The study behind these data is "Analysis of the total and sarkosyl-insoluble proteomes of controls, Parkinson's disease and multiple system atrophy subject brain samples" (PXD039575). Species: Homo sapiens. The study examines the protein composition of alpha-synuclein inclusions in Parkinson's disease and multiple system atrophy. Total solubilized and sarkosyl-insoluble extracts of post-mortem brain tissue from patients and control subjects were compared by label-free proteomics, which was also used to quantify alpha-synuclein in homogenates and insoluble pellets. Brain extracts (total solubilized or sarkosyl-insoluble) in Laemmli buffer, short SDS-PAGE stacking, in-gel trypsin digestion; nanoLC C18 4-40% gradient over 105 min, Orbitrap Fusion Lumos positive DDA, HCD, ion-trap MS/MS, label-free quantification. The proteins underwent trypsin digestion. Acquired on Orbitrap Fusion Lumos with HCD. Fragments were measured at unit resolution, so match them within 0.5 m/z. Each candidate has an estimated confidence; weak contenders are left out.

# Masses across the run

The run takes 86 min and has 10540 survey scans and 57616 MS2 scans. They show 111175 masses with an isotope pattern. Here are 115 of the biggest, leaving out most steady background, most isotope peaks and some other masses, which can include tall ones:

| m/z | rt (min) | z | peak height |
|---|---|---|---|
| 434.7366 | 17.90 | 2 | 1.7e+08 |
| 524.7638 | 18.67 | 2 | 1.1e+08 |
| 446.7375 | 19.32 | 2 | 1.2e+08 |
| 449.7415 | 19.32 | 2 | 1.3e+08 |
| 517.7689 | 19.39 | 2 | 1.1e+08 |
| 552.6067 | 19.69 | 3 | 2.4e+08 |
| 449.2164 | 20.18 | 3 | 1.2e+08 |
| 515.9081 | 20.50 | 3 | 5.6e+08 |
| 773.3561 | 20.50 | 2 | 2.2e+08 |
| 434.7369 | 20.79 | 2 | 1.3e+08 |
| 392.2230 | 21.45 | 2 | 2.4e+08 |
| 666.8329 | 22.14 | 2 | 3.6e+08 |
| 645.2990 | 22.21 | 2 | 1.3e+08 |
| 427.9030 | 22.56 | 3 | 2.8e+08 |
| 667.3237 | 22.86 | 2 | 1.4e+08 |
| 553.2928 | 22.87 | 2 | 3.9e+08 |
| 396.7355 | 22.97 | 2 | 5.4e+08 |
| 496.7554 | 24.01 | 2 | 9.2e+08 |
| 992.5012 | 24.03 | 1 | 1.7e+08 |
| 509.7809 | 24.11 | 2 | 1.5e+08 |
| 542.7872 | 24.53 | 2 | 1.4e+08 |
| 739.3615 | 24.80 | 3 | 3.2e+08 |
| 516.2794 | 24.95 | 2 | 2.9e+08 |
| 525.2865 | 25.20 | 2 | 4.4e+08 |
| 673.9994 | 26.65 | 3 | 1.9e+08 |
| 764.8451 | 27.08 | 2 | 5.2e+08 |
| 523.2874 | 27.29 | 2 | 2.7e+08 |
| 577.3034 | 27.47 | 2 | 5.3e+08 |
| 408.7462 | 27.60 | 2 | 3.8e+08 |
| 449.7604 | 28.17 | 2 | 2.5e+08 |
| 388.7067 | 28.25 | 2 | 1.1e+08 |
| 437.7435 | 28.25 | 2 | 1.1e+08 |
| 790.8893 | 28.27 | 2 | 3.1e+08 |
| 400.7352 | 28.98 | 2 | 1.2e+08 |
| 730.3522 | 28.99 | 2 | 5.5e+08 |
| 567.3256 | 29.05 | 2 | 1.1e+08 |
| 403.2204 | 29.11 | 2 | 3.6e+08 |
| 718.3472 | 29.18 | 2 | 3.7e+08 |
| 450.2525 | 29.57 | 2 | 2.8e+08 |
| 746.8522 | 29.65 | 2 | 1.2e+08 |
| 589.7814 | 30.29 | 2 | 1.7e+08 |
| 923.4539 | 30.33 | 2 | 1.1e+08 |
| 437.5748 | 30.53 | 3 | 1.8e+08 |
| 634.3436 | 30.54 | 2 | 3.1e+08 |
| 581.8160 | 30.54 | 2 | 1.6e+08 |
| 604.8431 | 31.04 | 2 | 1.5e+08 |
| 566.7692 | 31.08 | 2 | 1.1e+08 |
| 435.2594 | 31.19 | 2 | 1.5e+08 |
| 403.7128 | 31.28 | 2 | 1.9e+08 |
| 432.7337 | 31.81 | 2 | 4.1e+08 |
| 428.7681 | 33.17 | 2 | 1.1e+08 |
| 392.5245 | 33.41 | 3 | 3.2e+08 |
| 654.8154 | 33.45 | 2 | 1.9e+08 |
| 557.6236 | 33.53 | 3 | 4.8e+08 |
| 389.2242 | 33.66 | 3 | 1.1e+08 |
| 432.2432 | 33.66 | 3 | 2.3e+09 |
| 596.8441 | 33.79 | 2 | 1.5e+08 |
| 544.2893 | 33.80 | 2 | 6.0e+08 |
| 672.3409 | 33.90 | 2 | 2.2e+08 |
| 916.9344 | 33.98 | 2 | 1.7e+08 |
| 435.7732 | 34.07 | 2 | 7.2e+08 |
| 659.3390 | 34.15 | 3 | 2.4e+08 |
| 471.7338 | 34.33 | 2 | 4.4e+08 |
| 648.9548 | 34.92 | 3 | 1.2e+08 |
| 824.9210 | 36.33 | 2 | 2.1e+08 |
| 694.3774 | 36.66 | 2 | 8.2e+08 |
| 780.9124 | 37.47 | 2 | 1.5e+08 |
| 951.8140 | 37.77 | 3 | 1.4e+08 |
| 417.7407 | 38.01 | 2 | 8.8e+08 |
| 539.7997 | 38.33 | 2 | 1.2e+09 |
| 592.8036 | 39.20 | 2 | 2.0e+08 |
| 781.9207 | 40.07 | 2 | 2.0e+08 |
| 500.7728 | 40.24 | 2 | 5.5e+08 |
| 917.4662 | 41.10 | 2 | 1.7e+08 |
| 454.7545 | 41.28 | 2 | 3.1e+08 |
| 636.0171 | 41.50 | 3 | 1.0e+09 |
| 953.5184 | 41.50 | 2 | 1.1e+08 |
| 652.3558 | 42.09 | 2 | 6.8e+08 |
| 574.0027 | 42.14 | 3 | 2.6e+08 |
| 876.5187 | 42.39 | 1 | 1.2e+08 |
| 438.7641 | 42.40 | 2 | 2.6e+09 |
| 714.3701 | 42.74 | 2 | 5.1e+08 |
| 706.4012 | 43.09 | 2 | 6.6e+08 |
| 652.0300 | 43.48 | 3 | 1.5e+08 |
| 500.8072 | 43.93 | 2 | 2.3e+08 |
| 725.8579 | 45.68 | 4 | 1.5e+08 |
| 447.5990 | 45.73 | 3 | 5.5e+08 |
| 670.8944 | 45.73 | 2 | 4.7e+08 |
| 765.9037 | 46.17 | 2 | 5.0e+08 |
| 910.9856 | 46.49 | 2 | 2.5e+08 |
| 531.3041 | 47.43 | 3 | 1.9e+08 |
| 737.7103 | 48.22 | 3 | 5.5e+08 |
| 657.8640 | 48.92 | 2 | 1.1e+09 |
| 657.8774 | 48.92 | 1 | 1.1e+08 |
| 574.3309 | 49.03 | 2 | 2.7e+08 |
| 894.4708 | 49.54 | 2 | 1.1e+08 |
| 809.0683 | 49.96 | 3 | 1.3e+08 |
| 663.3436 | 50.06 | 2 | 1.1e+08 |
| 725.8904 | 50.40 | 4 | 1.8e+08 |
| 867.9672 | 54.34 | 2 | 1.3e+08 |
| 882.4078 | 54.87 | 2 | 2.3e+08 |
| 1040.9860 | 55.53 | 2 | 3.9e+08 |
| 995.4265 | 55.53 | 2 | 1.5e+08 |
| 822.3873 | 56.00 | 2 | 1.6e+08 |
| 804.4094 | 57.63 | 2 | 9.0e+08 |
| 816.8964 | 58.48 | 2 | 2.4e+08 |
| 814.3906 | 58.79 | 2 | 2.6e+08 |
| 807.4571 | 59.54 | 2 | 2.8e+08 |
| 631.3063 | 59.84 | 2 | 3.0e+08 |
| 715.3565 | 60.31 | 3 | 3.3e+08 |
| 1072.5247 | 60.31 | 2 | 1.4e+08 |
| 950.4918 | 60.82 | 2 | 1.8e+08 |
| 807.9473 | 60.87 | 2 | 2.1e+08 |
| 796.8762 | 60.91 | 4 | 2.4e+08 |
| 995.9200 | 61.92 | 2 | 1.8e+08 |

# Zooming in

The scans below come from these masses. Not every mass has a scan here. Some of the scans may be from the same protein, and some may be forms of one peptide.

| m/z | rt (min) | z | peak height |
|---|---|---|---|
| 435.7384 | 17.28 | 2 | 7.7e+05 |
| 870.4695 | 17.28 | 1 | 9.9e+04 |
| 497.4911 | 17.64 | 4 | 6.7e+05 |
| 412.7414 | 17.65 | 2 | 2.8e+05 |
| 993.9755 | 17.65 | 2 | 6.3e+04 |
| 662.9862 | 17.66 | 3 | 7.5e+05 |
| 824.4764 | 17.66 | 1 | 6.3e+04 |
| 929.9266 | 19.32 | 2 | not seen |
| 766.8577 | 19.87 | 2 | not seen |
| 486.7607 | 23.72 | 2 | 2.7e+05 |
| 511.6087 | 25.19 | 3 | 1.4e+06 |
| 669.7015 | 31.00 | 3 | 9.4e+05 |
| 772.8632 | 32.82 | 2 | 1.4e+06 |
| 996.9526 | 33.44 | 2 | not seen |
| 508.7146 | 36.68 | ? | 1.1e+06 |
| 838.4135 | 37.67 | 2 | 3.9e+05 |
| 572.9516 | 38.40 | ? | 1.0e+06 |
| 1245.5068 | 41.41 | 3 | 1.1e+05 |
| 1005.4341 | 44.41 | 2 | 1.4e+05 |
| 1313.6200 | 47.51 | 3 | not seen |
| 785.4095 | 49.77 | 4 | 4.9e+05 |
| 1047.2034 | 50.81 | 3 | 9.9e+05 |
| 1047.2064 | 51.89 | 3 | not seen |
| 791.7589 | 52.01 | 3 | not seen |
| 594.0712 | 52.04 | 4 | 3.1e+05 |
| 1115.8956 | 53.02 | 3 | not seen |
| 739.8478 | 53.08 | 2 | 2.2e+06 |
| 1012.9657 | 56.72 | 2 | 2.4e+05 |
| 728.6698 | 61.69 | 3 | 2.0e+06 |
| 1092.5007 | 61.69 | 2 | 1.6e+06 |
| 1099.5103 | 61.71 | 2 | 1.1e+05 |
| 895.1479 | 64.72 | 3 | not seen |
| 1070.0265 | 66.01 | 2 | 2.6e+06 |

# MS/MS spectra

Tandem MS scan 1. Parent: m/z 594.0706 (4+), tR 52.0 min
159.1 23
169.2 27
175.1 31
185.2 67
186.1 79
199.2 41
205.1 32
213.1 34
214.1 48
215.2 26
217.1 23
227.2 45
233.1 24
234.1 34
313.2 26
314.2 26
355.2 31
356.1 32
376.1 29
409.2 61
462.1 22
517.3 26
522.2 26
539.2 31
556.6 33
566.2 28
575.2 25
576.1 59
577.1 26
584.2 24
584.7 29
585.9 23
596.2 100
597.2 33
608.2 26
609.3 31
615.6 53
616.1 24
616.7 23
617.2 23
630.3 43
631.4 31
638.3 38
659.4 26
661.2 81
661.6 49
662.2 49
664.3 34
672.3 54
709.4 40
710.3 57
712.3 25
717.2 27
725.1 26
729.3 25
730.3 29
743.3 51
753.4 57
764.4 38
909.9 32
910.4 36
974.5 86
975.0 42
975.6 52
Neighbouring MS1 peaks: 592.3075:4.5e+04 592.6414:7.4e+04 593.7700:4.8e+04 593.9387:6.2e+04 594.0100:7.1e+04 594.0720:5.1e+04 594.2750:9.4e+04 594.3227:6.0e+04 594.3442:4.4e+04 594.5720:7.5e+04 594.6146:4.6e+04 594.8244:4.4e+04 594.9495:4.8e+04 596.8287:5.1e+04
Fragment annotation:
y8 974.5
a2 186.1
y3 409.2
b2 214.1
y16 2+ 975.0
y6 764.4
y15 2+ 910.4
y1 175.1
b9 2+ 517.3
y4 522.2
b3 313.2
a7 729.3
Candidate: NVVIESDLYTHQPLELLPHR (confidence 99%)
Source protein: Vexin (VXN, Q8TAG6)

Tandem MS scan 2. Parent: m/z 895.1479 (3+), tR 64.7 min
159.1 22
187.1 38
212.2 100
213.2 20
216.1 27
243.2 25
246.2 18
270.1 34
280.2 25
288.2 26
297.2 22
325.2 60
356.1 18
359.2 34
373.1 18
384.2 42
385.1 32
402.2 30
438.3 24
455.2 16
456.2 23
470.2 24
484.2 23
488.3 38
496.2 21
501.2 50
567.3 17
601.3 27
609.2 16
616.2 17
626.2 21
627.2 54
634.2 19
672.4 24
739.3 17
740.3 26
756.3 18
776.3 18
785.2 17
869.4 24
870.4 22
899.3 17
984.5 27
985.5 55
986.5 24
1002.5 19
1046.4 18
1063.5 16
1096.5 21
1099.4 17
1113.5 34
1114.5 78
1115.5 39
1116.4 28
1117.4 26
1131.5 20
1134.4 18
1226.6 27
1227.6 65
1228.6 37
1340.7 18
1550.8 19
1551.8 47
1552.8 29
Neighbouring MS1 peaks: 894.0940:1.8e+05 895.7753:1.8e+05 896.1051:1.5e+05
Fragment annotation:
y10 1227.6
y8-NH3 985.5
y10 13C 1228.6
y9-NH3 1113.5
y2-H2O 270.1
y8-H2O 984.5
y2 288.2
b2 243.2
y8-NH3 13C 986.5
b8 2+ 456.2
immonium W 159.1
b6 626.2
y8 1002.5
y4 634.2
y11 1340.7
y4-H2O 616.2
b10-H2O 1063.5
Candidate: ELQAIAERLGC[+57.0215]TLPQLAIAWC[+57.0215]LR as its M+1 isotope (confidence 35%)
Source protein: Voltage-gated potassium channel subunit beta-2 (KCNAB2, Q13303), if the peptide is right

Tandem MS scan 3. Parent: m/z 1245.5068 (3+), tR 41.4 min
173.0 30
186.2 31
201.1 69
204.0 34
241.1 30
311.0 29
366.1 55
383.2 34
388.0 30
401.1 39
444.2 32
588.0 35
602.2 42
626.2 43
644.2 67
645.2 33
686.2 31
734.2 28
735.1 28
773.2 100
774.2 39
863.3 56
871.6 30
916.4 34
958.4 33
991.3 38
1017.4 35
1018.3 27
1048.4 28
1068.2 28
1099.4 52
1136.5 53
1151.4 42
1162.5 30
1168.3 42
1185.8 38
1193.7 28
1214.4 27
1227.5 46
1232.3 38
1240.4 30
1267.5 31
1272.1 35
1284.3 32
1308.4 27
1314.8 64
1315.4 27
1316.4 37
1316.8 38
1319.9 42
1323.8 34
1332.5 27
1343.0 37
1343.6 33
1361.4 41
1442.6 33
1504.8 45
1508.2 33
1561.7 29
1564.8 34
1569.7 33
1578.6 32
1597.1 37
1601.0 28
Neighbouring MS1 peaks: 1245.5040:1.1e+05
Fragment annotation: none made
Candidate: unidentified

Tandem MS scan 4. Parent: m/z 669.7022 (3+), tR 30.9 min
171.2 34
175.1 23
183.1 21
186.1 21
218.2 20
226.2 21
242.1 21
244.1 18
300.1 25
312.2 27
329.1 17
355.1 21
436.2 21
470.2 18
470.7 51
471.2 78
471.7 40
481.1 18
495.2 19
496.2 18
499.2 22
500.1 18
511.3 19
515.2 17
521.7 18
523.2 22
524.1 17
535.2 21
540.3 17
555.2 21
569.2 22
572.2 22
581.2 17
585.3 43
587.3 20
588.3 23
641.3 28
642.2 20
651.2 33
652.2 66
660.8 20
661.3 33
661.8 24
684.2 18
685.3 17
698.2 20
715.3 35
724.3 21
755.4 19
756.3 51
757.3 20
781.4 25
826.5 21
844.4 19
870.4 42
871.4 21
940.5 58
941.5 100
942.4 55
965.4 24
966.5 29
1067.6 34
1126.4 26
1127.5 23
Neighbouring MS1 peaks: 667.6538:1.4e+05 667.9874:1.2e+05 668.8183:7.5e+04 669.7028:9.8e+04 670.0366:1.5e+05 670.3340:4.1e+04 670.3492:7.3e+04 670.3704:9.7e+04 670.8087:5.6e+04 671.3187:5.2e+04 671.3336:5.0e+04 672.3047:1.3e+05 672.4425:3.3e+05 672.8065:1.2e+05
Fragment annotation:
y9 2+ 471.2
y9 940.5
b7 756.3
y7 715.3
b10 1067.6
b9 966.5
y13 2+ 661.8
b4 499.2
b3 2+ 186.1
b2 242.1
y2 218.2
y6 587.3
b7 13C 757.3
y15 2+ 755.4
y10 2+ 521.7
Candidate: LKEQGQ[+0.9840]APITPQQGQALAK (confidence 50%) / LKEQ[+0.9840]GQAPITPQQGQALAK (confidence 35%) / LKEQGQAPITPQ[+0.9840]QGQALAK (confidence 10%)
Too few site-determining ions to place the modification firmly.
Source protein: Rho-related GTP-binding protein RhoG (RHOG, P84095)

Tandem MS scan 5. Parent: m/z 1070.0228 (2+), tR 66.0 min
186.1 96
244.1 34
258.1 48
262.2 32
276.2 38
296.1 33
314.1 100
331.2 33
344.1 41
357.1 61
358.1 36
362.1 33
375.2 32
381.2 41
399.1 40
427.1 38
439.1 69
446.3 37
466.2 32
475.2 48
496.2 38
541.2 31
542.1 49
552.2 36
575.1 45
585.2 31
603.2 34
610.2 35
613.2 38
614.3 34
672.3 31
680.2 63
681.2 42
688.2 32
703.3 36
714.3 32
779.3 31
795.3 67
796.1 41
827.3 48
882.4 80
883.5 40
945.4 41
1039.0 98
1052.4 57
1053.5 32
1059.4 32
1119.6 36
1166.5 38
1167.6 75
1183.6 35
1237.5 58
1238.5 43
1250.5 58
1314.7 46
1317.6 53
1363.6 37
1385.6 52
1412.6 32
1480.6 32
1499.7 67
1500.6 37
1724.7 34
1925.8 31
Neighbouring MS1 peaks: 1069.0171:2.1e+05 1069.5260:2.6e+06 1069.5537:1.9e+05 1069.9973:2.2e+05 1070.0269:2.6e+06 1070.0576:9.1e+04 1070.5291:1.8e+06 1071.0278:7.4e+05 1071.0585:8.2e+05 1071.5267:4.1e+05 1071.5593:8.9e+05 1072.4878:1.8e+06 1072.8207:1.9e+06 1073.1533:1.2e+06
Fragment annotation:
a2 186.1
y8 882.4
y11 1167.6
y7 795.3
y14 1499.7
y6 680.2
y10 1052.4
y13 1385.6
y12 1238.5
y3 381.2
y7 13C 796.1
y8 13C 883.5
y2-H2O 276.2
y4 496.2
y14 13C 1500.6
y10 13C 1053.5
y18 1925.8
Candidate: NVPTDINFAN[+0.9840]AVSDALDSFK (confidence 55%)
Source protein: Glycerophosphocholine cholinephosphodiesterase ENPP6 (ENPP6, Q6UWR7), if the peptide is right

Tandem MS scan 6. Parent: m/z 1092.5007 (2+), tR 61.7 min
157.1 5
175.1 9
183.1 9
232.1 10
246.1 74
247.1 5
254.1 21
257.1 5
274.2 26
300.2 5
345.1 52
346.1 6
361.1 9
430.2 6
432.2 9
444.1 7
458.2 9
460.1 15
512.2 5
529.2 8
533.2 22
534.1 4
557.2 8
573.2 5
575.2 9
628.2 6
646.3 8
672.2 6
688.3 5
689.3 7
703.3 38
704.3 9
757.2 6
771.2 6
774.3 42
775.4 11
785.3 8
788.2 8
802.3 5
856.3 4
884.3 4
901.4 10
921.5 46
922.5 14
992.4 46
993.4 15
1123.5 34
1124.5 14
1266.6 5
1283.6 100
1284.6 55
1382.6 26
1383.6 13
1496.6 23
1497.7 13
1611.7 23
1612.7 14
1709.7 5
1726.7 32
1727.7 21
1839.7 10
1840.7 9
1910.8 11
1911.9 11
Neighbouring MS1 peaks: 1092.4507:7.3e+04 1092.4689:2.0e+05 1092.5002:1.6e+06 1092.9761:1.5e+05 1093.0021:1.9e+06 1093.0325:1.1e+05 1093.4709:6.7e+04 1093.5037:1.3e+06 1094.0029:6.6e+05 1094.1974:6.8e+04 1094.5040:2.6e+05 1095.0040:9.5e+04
Fragment annotation:
y12 1283.6
y2 or a2 246.1
y12 13C 1284.6
b3 345.1
y10 992.4
y9 921.5
y8 774.3
y7 703.3
y11 1123.5
y16 1726.7
y13 1382.6
b2 274.2
y15 1611.7
y14 1496.6
y5 533.2
y16 13C 1727.7
y10 13C 993.4
y9 13C 922.5
y11 13C 1124.5
y15 13C 1612.7
y13 13C 1383.6
y14 13C 1497.7
y18 1910.8
y8 13C 775.4
y18 13C 1911.9
y17 1839.7
b8 901.4
y17 13C 1840.7
y7 13C 704.3
y3 361.1
y1 175.1
b4 458.2
y4 432.2
b7-NH3 785.3
y6 646.3
y6-H2O 628.2
y8-NH3 757.2
a4 430.2
b2-NH3 257.1
y16-NH3 1709.7
b6 688.3
y1-H2O 157.1
b7 802.3
y12-NH3 1266.6
b5 573.2
y5 13C 534.1
b8-NH3 884.3
Candidate: IC[+57.0215]ALDDNVC[+57.0215]MAFAGLTADAR (confidence 99%)
Source protein: Proteasome subunit alpha type-7 (PSMA7, O14818)

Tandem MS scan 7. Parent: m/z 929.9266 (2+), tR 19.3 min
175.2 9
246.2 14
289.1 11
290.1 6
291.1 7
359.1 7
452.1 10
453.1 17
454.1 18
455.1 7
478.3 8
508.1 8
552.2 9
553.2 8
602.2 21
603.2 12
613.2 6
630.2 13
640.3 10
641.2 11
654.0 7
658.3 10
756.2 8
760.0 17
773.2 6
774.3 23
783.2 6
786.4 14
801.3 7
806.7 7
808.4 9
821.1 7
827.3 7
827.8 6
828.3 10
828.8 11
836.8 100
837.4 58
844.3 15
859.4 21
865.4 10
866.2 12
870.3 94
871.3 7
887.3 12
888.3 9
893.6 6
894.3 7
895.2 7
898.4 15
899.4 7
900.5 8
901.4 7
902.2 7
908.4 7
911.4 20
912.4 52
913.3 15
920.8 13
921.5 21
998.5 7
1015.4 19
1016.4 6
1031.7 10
Fragment annotation:
y17 2+ 836.8
y10 1015.4
y15 2+ 760.0
b9 844.3
y2 246.2
y7 786.4
y6 630.2
parent-H2O 2+ 920.8
y1 175.2
y16 2+ 808.4
y10 2+ 508.1
y10-NH3 998.5
y18 2+ 894.3
y6-NH3 613.2
y10 13C 1016.4
y17-H2O 2+ 827.8
Candidate: ADGPPGPHDGGDRPSAEAR (confidence 99%)
Source protein: TBC1 domain family member 10B (TBC1D10B, Q4KMP7)

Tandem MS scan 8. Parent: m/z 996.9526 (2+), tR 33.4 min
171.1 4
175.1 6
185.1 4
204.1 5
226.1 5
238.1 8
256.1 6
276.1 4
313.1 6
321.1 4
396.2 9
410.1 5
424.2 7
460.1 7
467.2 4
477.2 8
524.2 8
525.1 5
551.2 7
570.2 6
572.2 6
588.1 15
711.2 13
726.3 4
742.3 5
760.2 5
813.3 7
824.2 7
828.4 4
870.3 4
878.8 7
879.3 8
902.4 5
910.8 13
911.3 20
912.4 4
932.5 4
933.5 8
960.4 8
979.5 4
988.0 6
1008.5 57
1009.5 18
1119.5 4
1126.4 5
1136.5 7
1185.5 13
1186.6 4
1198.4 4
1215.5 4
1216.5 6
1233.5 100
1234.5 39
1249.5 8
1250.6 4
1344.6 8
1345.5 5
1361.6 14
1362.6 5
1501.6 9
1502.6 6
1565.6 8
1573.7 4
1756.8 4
Fragment annotation:
y11 1233.5
y9 1008.5
y11 13C 1234.5
y8 911.3
y9 13C 1009.5
y12 1361.6
y6 711.2
y17 2+ 910.8
a15 1501.6
y12-NH3 1344.6
y14 1565.6
y10 1136.5
y7 824.2
y5 551.2
parent-H2O 2+ 988.0
y1 175.1
y11-NH3 1216.5
y12 13C 1362.6
b8 760.2
y12-NH3 13C 1345.5
b8-H2O 742.3
b5-H2O 410.1
y10-NH3 1119.5
b6-H2O 467.2
y8 13C 912.4
y11-H2O 1215.5
Candidate: TAPSAGM[+15.9949]QPQPSLC[+57.0215]SSAMR (confidence 99%)
Source protein: Calcium/calmodulin-dependent protein kinase type II subunit gamma (CAMK2G, Q13555)

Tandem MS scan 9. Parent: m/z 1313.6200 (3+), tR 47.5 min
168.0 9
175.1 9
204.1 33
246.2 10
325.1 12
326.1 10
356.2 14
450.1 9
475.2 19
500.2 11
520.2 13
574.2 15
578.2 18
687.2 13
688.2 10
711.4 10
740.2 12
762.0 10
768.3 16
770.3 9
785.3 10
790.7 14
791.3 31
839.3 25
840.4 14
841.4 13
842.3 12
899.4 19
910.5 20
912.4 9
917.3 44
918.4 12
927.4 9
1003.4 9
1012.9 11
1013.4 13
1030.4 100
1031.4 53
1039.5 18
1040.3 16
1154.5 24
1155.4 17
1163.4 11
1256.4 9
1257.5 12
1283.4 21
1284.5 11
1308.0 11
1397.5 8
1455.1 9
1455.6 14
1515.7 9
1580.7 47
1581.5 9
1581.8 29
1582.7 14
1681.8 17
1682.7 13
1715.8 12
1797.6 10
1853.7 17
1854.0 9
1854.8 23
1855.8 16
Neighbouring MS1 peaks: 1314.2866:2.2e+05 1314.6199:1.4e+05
Fragment annotation:
b10 1030.4
b10 13C 1031.4
y15 1580.7
b9 917.3
y15 2+ 791.3
y8 839.3
y11 1154.5
y12 1283.4
y9 910.5
y4 475.2
y10 1039.5
y11 13C 1155.4
y16 1681.8
y18 1853.7
y7 768.3
y5 574.2
y6 2+ or y3-H2O 356.2
y29 2+ 1455.6
y8 13C 840.4
y16 13C 1682.7
b7 687.2
y10 2+ 520.2
b10-NH3 1013.4
b17 1715.8
b9 13C 918.4
b4 325.1
y20 2+ 1012.9
y12 13C 1284.5
y6 711.4
y2 246.2
y1 175.1
y20-H2O 2+ 1003.4
b8-H2O 770.3
b12 1256.4
y18 2+ 927.4
b14-NH3 or y28-H2O 2+ 1397.5
Candidate: [-17.0265]-QAAAQPHTEIPEGTTAEEAGIGDTPSLEDEAAGHVTQAR (confidence 99%)
Source protein: a variant or close relative of Microtubule-associated protein tau (MAPT, P10636)

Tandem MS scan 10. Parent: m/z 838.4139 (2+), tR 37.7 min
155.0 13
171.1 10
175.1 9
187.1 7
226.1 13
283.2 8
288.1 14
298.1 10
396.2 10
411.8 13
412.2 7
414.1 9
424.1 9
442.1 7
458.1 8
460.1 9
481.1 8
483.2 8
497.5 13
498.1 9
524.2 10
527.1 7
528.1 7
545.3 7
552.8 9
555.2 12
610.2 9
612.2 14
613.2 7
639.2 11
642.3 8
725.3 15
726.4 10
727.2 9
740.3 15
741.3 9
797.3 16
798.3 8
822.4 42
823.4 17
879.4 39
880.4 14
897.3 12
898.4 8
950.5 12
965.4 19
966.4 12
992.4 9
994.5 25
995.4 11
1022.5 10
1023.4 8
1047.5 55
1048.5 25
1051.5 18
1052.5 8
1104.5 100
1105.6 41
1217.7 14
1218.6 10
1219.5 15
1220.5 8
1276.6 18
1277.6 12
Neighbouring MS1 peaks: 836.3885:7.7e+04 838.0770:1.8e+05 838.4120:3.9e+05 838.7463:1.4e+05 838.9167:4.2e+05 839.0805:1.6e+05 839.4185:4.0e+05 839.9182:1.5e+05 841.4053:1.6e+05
Fragment annotation: none made
Candidate: unassigned

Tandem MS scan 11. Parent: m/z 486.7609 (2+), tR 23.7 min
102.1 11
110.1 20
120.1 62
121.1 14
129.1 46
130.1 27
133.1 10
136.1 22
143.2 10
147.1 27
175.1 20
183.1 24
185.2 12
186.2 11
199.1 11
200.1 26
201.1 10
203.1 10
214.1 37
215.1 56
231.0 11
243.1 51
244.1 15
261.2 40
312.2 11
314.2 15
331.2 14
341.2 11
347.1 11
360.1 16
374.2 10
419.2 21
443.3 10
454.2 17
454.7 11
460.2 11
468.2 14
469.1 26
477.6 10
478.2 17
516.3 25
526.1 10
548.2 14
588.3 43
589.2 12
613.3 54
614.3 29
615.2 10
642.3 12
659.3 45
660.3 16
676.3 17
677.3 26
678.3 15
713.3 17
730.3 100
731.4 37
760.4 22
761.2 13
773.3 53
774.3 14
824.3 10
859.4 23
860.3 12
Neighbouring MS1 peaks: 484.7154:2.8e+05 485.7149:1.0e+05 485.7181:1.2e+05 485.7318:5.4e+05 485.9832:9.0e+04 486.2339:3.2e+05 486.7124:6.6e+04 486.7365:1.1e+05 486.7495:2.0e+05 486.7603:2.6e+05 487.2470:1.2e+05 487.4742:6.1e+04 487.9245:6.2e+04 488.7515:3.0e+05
Fragment annotation:
y8 730.3
a2 215.1
b2 243.1
y7 659.3
y6 588.3
y8 13C 731.4
y9 859.4
y1 175.1
y8-NH3 713.3
y7 13C 660.3
b3 314.2
y3 331.2
y6 13C 589.2
y9 13C 860.3
b7 642.3
y4 460.2
y4-NH3 443.3
Candidate: LEAAGAEGVR (confidence 99%)
Source protein: Chordin (CHRD, Q9H2X0)

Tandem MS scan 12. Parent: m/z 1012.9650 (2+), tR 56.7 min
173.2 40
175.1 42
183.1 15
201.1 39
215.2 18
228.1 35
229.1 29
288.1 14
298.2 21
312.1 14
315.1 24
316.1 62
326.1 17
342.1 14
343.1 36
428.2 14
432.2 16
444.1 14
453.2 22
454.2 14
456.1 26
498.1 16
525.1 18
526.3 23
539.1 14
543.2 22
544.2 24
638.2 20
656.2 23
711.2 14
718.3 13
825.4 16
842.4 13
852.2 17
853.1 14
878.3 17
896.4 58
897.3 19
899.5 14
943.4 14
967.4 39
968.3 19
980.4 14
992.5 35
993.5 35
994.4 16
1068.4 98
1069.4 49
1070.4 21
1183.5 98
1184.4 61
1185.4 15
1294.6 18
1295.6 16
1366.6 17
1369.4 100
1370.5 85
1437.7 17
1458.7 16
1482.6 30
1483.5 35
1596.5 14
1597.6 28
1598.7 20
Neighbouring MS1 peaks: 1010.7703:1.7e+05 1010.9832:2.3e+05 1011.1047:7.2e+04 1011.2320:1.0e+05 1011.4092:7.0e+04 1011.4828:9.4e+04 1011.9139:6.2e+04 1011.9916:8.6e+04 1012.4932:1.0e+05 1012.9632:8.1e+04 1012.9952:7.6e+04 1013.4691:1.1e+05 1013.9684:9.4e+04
Fragment annotation:
y11 1369.4
y9 1068.4
y10 1183.5
y11 13C 1370.5
y10 13C 1184.4
y7 896.4
y9 13C 1069.4
y1 175.1
a2 173.2
b2 201.1
y8 967.4
y12 1482.6
y13 1597.6
b3 315.1
b5-NH3 526.3
b5 543.2
y3 453.2
b3-NH3 298.2
b6-H2O 638.2
y13 13C 1598.7
y7 13C 897.3
y8 13C 968.3
y7-H2O 878.3
b7-NH3 825.4
b2-H2O 183.1
b4 428.2
y5 711.2
b7 842.4
Candidate: TVNLN[+0.9840]LWDTAGQEEYDR (confidence 65%) / TVN[+0.9840]LNLWDTAGQEEYDR (confidence 30%)
Too few site-determining ions to place the modification firmly.
Source protein: Rho-related GTP-binding protein RhoG (RHOG, P84095)

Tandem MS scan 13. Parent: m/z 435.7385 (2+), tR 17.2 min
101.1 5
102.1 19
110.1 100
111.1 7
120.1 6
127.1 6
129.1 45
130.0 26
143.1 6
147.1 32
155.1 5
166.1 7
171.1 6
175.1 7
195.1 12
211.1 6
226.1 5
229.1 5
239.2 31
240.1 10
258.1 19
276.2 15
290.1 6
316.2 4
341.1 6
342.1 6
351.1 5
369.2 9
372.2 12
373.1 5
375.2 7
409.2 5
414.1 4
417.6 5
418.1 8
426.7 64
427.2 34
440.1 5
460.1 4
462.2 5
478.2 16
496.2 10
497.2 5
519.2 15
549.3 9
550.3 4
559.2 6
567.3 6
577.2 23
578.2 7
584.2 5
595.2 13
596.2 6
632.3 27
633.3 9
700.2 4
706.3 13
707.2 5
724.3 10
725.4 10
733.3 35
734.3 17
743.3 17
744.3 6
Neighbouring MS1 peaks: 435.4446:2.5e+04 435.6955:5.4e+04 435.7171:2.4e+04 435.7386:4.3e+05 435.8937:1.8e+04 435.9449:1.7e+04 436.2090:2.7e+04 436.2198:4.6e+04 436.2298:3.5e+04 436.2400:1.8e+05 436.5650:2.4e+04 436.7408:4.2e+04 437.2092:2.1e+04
Fragment annotation:
parent-H2O 2+ 426.7
y1-H2O 129.1
y7 733.3
y1 147.1
b2 239.2
y6 632.3
b6-H2O 577.2
y2-H2O 258.1
y7 13C 734.3
b5-H2O 478.2
y5 519.2
y2 276.2
b6 595.2
b7-H2O 706.3
b5 496.2
b7 724.3
y6 13C 633.3
b6-H2O 13C 578.2
y3 375.2
a2 211.1
b6 13C 596.2
a6 567.3
b4 409.2
y4 462.2
b7-H2O 13C 707.2
Candidate: HTLGSVEK (confidence 99%)
Source protein: TBC1 domain family member 10B (TBC1D10B, Q4KMP7)

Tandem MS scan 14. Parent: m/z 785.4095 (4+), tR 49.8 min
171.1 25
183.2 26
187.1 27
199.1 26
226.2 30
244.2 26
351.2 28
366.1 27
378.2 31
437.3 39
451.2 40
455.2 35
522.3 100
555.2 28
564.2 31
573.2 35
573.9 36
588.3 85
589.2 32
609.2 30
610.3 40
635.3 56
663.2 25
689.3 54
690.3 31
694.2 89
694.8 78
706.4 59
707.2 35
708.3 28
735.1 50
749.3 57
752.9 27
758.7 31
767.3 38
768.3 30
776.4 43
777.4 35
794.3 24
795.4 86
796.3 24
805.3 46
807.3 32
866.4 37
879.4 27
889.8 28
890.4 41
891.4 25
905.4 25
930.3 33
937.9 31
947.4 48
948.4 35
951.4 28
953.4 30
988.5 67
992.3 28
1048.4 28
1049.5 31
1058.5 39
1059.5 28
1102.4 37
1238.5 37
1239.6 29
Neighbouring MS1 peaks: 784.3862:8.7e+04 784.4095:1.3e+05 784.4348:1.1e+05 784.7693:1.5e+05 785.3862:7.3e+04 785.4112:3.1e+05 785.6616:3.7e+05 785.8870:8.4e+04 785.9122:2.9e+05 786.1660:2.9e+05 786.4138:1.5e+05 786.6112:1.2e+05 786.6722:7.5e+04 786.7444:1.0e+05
Fragment annotation:
y6 588.3
y7 689.3
y10 947.4
b10 or b18 2+ 805.3
y8 776.4
y9 890.4
b13-H2O or y22-H2O 2+ 1058.5
b6 455.2
y12 2+ 573.2
y10 13C 948.4
y6 13C 589.2
y7 13C 690.3
y4 378.2
b8 609.2
y11 1048.4
y30 3+ 951.4
b5-H2O 366.1
b20 2+ 905.4
y9 13C 891.4
Candidate: ASAGPAPGPVVTAEGLHPSLPSPTGNSTPLGSSK (confidence 90%)
Source protein: TBC1 domain family member 10B (TBC1D10B, Q4KMP7)

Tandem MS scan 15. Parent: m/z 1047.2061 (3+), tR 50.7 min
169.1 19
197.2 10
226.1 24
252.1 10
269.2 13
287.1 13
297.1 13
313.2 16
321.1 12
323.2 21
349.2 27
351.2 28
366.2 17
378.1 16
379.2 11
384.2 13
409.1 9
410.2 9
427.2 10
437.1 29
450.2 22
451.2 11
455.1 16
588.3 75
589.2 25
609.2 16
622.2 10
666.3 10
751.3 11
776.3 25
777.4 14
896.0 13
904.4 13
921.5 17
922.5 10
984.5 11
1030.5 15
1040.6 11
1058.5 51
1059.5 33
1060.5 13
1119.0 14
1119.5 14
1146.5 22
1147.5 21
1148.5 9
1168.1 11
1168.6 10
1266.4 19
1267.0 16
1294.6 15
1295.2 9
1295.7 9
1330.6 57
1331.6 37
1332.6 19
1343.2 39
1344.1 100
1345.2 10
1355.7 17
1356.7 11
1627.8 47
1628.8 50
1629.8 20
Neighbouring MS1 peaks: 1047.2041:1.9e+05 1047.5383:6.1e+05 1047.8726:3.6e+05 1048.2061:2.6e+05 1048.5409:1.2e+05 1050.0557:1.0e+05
Against scan 14, this peptide measures about 0.99 Da heavier. The peaks in common include scan 14's b6, b8, y4, y6 and y8.
Fragment annotation:
y6 588.3
y14 1330.6
b13-H2O 1058.5
y17 13C 1628.8
y17 1627.8
y28 2+ 1343.2
y14 13C 1331.6
b13-H2O 13C 1059.5
b6-H2O 437.1
y8 776.3
y6 13C 589.2
y12 1146.5
y26 2+ 1266.4
b5-H2O 366.2
y4 378.1
b8 609.2
b6 455.1
y27 2+ 1294.6
y8 13C 777.4
y23 2+ 1119.0
y28 3+ 896.0
b5 384.2
b11 904.4
b4 287.1
y3 321.1
y24 2+ 1168.1
a6 427.2
Candidate: ASAGPAPGPVVTAEGLHPSLPSPTGN[+0.9840]STPLGSSK (confidence 80%)
Source protein: TBC1 domain family member 10B (TBC1D10B, Q4KMP7), if the peptide is right

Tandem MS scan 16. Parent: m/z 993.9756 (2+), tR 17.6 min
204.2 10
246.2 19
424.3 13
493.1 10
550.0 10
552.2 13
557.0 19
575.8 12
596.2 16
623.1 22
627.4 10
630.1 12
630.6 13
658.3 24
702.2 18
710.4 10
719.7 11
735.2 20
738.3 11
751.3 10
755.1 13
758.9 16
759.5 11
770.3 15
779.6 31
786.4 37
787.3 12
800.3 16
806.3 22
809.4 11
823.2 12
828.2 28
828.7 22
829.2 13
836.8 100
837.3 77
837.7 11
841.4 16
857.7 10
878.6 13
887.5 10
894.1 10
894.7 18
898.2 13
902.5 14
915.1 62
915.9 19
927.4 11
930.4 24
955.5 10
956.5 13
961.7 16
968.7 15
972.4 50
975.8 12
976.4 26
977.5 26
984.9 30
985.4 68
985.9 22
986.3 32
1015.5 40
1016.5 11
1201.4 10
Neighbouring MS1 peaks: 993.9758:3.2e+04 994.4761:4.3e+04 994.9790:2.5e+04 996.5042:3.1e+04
Compared with scan 7, the neutral mass is about 128.10 Da heavier. Shared peaks include scan 7's y2, y7, y10 and y17 2+. Moved by the same mass: scan 7's b9 to 972.4 (b10 here).
Fragment annotation:
y17 2+ 836.8
parent-H2O 2+ 985.4
b10 972.4
y10 1015.5
y7 786.4
y2 246.2
y7 13C 787.3
y10 13C 1016.5
b13 1201.4
Candidate: KADGPPGPHDGGDRPSAEAR (confidence 99%)
Source protein: TBC1 domain family member 10B (TBC1D10B, Q4KMP7)

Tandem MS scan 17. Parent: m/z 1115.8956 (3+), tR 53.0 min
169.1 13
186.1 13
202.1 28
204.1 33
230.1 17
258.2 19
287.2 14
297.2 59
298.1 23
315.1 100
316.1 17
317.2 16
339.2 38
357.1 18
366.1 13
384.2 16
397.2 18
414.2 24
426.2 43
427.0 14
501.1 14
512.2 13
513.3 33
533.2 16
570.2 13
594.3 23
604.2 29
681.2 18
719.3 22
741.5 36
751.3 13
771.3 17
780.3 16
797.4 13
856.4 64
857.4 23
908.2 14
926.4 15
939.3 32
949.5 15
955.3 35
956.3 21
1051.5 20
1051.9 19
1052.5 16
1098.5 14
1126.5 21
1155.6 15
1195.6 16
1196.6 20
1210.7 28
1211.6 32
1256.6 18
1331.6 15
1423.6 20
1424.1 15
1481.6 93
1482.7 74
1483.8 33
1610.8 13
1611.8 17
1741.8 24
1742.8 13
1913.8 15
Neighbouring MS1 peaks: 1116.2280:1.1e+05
Fragment annotation:
b3 315.1
y14 1481.6
y14 13C 1482.7
y8 856.4
b3-H2O 297.2
y14 2+ 741.5
y9 955.3
y6 604.2
b2 202.1
y23 2+ 1210.7
b4 414.2
y16 1741.8
y8 13C 857.4
y7 719.3
y9 13C 956.3
y21 2+ 1126.5
y27 2+ 1423.6
y12 1256.6
b4-NH3 397.2
y15 13C 1611.8
b8-NH3 780.3
y5 533.2
y3 317.2
y11 1155.6
b9 926.4
y18 1913.8
a3 287.2
b5 501.1
y16 13C 1742.8
y15 1610.8
b10 2+ 512.2
b8 797.4
y21 3+ 751.3
Candidate: NSLVSPAQEPAPLQTAMEPQTTVVHN[+0.9840]ATDGIK (confidence 98%)
Source protein: Calcium/calmodulin-dependent protein kinase type II subunit gamma (CAMK2G, Q13555)

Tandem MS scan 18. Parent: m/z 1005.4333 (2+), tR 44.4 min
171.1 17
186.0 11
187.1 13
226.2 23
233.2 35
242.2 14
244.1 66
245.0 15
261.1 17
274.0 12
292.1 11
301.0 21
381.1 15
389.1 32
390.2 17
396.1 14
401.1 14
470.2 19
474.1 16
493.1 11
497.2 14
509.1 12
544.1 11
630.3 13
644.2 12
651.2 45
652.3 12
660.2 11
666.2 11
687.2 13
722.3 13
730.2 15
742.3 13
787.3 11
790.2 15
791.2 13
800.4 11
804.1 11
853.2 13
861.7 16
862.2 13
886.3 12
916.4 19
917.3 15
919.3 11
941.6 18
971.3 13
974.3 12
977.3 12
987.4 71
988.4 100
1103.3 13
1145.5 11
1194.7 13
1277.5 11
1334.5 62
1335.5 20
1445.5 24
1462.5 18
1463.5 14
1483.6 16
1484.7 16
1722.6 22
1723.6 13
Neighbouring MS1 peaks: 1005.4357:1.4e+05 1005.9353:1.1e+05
Fragment annotation:
y8 988.4
y2 244.1
y11 1334.5
y12-NH3 1445.5
y14 1722.6
y11 13C 1335.5
y4 470.2
y12 1462.5
y14 2+ 861.7
y7 917.3
y12 13C 1463.5
y14 13C 1723.6
y8-NH3 971.3
y5 630.3
y6 804.1
y6-NH3 787.3
y10 1277.5
Candidate: WTPYQGC[+57.0215]EALC[+71.0371]C[+57.0215]PEPK (confidence 75%)
Source protein: C4b-binding protein alpha chain (C4BPA, P04003), if the peptide is right

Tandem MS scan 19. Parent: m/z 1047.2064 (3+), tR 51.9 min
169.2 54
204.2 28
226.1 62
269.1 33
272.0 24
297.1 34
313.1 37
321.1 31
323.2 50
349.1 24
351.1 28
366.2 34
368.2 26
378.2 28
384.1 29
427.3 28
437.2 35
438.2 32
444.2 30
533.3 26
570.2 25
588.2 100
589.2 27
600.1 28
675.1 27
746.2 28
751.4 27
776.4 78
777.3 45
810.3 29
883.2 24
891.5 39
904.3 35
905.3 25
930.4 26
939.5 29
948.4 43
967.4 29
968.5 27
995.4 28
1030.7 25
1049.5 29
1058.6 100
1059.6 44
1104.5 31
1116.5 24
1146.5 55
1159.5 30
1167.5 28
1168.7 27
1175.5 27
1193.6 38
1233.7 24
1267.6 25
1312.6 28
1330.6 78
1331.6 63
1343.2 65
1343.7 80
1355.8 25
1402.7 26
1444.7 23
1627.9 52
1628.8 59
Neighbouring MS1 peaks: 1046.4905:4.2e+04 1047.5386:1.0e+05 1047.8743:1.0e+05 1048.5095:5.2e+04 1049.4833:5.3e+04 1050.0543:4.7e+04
Against scan 14, this peptide measures about 0.99 Da heavier. Shared peaks include that scan's y4, y6 and y8.
Fragment annotation:
y6 588.2
y8 776.4
y14 1330.6
y28 2+ 1343.2
y14 13C 1331.6
y17 13C 1628.8
y12 1146.5
y17 1627.9
y8 13C 777.3
y10 948.4
y9 891.5
b11 904.3
b4-H2O 269.1
y3 321.1
b5 384.1
y11 1049.5
y19 2+ 939.5
y4 378.2
y14-H2O 1312.6
y23 3+ 746.2
y6 13C 589.2
y10-H2O or y19-H2O 2+ 930.4
y6-H2O 570.2
b28-H2O 2+ 1267.6
y13 1233.7
y18 2+ 883.2
b25-H2O 2+ or b25-NH3 2+ 1116.5
b32-H2O 2+ 1444.7
Candidate: ASAGPAPGPVVTAEGLHPSLPSPTGN[+0.9840]STPLGSSK (confidence 95%)
Source protein: TBC1 domain family member 10B (TBC1D10B, Q4KMP7)

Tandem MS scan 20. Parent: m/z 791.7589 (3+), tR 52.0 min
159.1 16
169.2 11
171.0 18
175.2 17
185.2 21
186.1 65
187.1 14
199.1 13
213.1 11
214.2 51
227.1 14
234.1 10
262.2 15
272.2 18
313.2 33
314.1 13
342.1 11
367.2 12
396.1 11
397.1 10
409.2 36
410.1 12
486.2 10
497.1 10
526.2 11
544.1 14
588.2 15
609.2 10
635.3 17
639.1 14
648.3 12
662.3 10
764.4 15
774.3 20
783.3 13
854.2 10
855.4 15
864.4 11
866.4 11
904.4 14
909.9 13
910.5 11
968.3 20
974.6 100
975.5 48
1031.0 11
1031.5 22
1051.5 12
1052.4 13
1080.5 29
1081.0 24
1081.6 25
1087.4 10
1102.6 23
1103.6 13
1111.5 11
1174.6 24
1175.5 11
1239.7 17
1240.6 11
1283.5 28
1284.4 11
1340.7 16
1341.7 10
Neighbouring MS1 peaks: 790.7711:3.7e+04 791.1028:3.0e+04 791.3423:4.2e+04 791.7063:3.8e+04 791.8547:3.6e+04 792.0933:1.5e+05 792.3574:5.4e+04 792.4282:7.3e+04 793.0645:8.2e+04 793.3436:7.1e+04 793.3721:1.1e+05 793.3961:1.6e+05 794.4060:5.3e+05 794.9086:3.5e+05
The same neutral mass as scan 1, in a different charge state and at about the same time. Shared peaks include that scan's b2, b3, y1, y3, y6, y8 and y15 2+.
Fragment annotation:
y8 974.6
a2 186.1
b2 214.2
y8 13C 975.5
y3 409.2
b3 313.2
y18 2+ 1080.5
y9 1102.6
y1 175.2
y5 635.3
y10 1239.7
y11 1340.7
y6 764.4
y15 2+ 909.9
y9 13C 1103.6
y3 13C 410.1
y10 13C 1240.6
y17 2+ 1031.0
y14 2+ 866.4
y11 13C 1341.7
Candidate: NVVIESDLYTHQPLELLPHR (confidence 99%)
Source protein: Vexin (VXN, Q8TAG6)

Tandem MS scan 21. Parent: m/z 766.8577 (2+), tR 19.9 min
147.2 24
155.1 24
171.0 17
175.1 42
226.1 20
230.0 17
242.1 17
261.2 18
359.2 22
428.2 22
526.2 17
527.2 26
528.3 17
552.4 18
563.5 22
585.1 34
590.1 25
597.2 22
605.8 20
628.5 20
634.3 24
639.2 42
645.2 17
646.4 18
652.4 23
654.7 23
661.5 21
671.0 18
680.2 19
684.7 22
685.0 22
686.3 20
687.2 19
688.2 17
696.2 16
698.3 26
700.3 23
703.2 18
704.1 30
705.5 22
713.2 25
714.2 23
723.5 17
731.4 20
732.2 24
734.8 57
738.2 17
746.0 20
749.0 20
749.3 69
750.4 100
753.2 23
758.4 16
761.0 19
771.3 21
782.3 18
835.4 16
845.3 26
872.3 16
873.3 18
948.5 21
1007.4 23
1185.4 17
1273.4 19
Fragment annotation:
b2 175.1
b6 585.1
b7 698.3
b8 845.3
y1 147.2
y3-NH3 359.2
y8 948.5
b7-H2O or y12 2+ 680.2
y2 261.2
y13 2+ 723.5
y7 835.4
Candidate: SSSSVHLM[+15.9949]PQSN[+0.9840]NK (confidence 35%) / SSSSVHLM[+15.9949]PQ[+0.9840]SNNK (confidence 30%) / SSSSVHLM[+15.9949]PQSNN[+0.9840]K (confidence 25%)
Too few site-determining ions to place the modification firmly.
Source protein: Calcium/calmodulin-dependent protein kinase type II subunit gamma (CAMK2G, Q13555)

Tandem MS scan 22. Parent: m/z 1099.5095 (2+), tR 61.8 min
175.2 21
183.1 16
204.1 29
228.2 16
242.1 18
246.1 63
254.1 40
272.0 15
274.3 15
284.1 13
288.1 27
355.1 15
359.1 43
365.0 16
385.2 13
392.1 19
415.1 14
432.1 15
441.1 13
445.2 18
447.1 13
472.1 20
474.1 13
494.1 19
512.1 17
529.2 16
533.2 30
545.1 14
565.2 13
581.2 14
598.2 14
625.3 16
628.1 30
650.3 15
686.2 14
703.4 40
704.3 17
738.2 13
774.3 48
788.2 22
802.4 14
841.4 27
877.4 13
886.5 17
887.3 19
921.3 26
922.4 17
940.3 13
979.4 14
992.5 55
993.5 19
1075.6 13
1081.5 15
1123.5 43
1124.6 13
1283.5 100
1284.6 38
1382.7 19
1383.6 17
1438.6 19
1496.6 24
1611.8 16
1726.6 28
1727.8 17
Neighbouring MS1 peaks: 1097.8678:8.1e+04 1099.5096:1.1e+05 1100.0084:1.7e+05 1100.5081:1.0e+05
Compared with scan 6, this peptide measures about 14.02 Da heavier. Recurring here: that scan's y9, y10, y11, y12, y13, y14, y15 and y16. Moved by the same mass: that scan's b2 to 288.1, b3 to 359.1, b4 to 472.1.
Fragment annotation:
y12 1283.5
y2 246.1
y10 992.5
y8 774.3
b3 359.1
y11 1123.5
y7 703.4
y12 13C 1284.6
y5 533.2
y16 1726.6
b2 288.1
y9 921.3
y14 1496.6
a7 788.2
y1 175.2
b4 472.1
y13 1382.7
a8 887.3
y10 13C 993.5
y7 13C 704.3
y9 13C 922.4
y16 13C 1727.8
y13 13C 1383.6
y15 1611.8
y2-H2O 228.2
y4 432.1
y4-NH3 415.1
y11 13C 1124.6
Candidate: IC[+71.0371]ALDDNVC[+57.0215]MAFAGLTADAR (confidence 75%)
Source protein: Proteasome subunit alpha type-7 (PSMA7, O14818), if the peptide is right

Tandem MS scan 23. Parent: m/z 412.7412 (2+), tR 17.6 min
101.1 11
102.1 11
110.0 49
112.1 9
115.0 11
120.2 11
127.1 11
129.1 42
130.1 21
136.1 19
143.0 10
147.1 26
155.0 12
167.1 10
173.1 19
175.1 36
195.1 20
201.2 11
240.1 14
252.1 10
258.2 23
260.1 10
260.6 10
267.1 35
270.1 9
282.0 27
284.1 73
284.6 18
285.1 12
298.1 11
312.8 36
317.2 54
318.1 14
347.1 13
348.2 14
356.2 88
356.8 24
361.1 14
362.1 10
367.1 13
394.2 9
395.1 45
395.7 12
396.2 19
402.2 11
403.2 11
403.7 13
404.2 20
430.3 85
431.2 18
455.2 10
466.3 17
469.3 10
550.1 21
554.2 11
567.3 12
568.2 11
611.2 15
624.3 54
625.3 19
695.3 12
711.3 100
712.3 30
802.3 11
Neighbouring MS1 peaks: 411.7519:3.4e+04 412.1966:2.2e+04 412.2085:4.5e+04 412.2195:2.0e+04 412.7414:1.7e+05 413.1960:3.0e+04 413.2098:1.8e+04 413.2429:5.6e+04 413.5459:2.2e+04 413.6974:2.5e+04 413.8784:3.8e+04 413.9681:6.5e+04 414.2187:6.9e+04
Fragment annotation:
y7 711.3
y7 2+ 356.2
y4 430.3
y5 2+ 284.1
y6 624.3
y3 317.2
immonium H 110.0
b4 395.1
y1 175.1
y6 2+ 312.8
y7 13C 712.3
b3 258.2
y6 13C 625.3
a2 173.1
y4 13C 431.2
b3-H2O 240.1
parent-H2O 2+ 403.7
y5 567.3
b2 201.2
Candidate: ISGHIAAR (confidence 99%)
Source protein: Chordin (CHRD, Q9H2X0)

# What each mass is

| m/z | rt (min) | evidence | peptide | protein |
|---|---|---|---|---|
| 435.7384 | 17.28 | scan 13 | HTLGSVEK | TBC1D10B |
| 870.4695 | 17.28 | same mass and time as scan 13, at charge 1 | HTLGSVEK | TBC1D10B |
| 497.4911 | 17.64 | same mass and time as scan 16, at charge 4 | KADGPPGPHDGGDRPSAEAR | TBC1D10B |
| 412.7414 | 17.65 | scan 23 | ISGHIAAR | CHRD |
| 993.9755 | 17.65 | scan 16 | KADGPPGPHDGGDRPSAEAR | TBC1D10B |
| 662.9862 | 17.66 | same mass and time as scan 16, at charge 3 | KADGPPGPHDGGDRPSAEAR | TBC1D10B |
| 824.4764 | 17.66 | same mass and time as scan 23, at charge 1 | ISGHIAAR | CHRD |
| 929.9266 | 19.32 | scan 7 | ADGPPGPHDGGDRPSAEAR | TBC1D10B |
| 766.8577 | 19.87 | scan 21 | SSSSVHLM[+15.9949]PQSN[+0.9840]NK (site uncertain) | CAMK2G |
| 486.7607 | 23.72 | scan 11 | LEAAGAEGVR | CHRD |
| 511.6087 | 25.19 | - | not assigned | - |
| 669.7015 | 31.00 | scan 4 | LKEQGQ[+0.9840]APITPQQGQALAK (site uncertain) | RHOG |
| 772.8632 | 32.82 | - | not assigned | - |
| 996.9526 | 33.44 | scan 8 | TAPSAGM[+15.9949]QPQPSLC[+57.0215]SSAMR | CAMK2G |
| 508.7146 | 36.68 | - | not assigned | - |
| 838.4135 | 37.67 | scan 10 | not assigned | - |
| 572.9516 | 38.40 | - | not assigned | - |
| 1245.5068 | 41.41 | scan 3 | not assigned | - |
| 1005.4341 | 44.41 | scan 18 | WTPYQGC[+57.0215]EALC[+71.0371]C[+57.0215]PEPK (uncertain) | C4BPA, if the peptide is right |
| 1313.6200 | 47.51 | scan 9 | [-17.0265]-QAAAQPHTEIPEGTTAEEAGIGDTPSLEDEAAGHVTQAR | a variant or close relative of MAPT |
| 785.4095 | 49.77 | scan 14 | ASAGPAPGPVVTAEGLHPSLPSPTGNSTPLGSSK | TBC1D10B |
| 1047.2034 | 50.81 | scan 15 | ASAGPAPGPVVTAEGLHPSLPSPTGN[+0.9840]STPLGSSK (uncertain) | TBC1D10B, if the peptide is right |
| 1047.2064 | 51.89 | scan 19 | ASAGPAPGPVVTAEGLHPSLPSPTGN[+0.9840]STPLGSSK | TBC1D10B |
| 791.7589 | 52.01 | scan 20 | NVVIESDLYTHQPLELLPHR | VXN |
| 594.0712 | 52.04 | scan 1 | NVVIESDLYTHQPLELLPHR | VXN |
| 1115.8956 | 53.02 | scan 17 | NSLVSPAQEPAPLQTAMEPQTTVVHN[+0.9840]ATDGIK | CAMK2G |
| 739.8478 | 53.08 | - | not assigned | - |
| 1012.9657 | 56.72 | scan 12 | TVNLN[+0.9840]LWDTAGQEEYDR (site uncertain) | RHOG |
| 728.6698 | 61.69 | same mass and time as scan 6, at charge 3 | IC[+57.0215]ALDDNVC[+57.0215]MAFAGLTADAR | PSMA7 |
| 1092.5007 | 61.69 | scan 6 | IC[+57.0215]ALDDNVC[+57.0215]MAFAGLTADAR | PSMA7 |
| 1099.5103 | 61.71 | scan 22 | IC[+71.0371]ALDDNVC[+57.0215]MAFAGLTADAR (uncertain) | PSMA7, if the peptide is right |
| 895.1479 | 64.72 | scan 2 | ELQAIAERLGC[+57.0215]TLPQLAIAWC[+57.0215]LR as its M+1 isotope (only a guess) | KCNAB2, if the peptide is right |
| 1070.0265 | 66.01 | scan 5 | NVPTDINFAN[+0.9840]AVSDALDSFK (uncertain) | ENPP6, if the peptide is right |

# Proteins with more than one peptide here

- Scans 4 and 12: 2 peptides of Rho-related GTP-binding protein RhoG (RHOG, P84095). These scans cover residues 50-66 and 129-147 of its 191 residues.
- Scans 7, 13, 14, 16 and 19: 4 peptides of TBC1 domain family member 10B (TBC1D10B, Q4KMP7). These scans cover residues 562-569, 686-719 and 784-803 of its 808 residues. Scan 15 may belong here too.
- Scans 8, 17 and 21: 3 peptides of Calcium/calmodulin-dependent protein kinase type II subunit gamma (CAMK2G, Q13555). These scans cover residues 334-379 and 408-426 of its 558 residues.
- Scans 11 and 23: 2 peptides of Chordin (CHRD, Q9H2X0). These scans cover residues 393-400 and 658-667 of its 955 residues.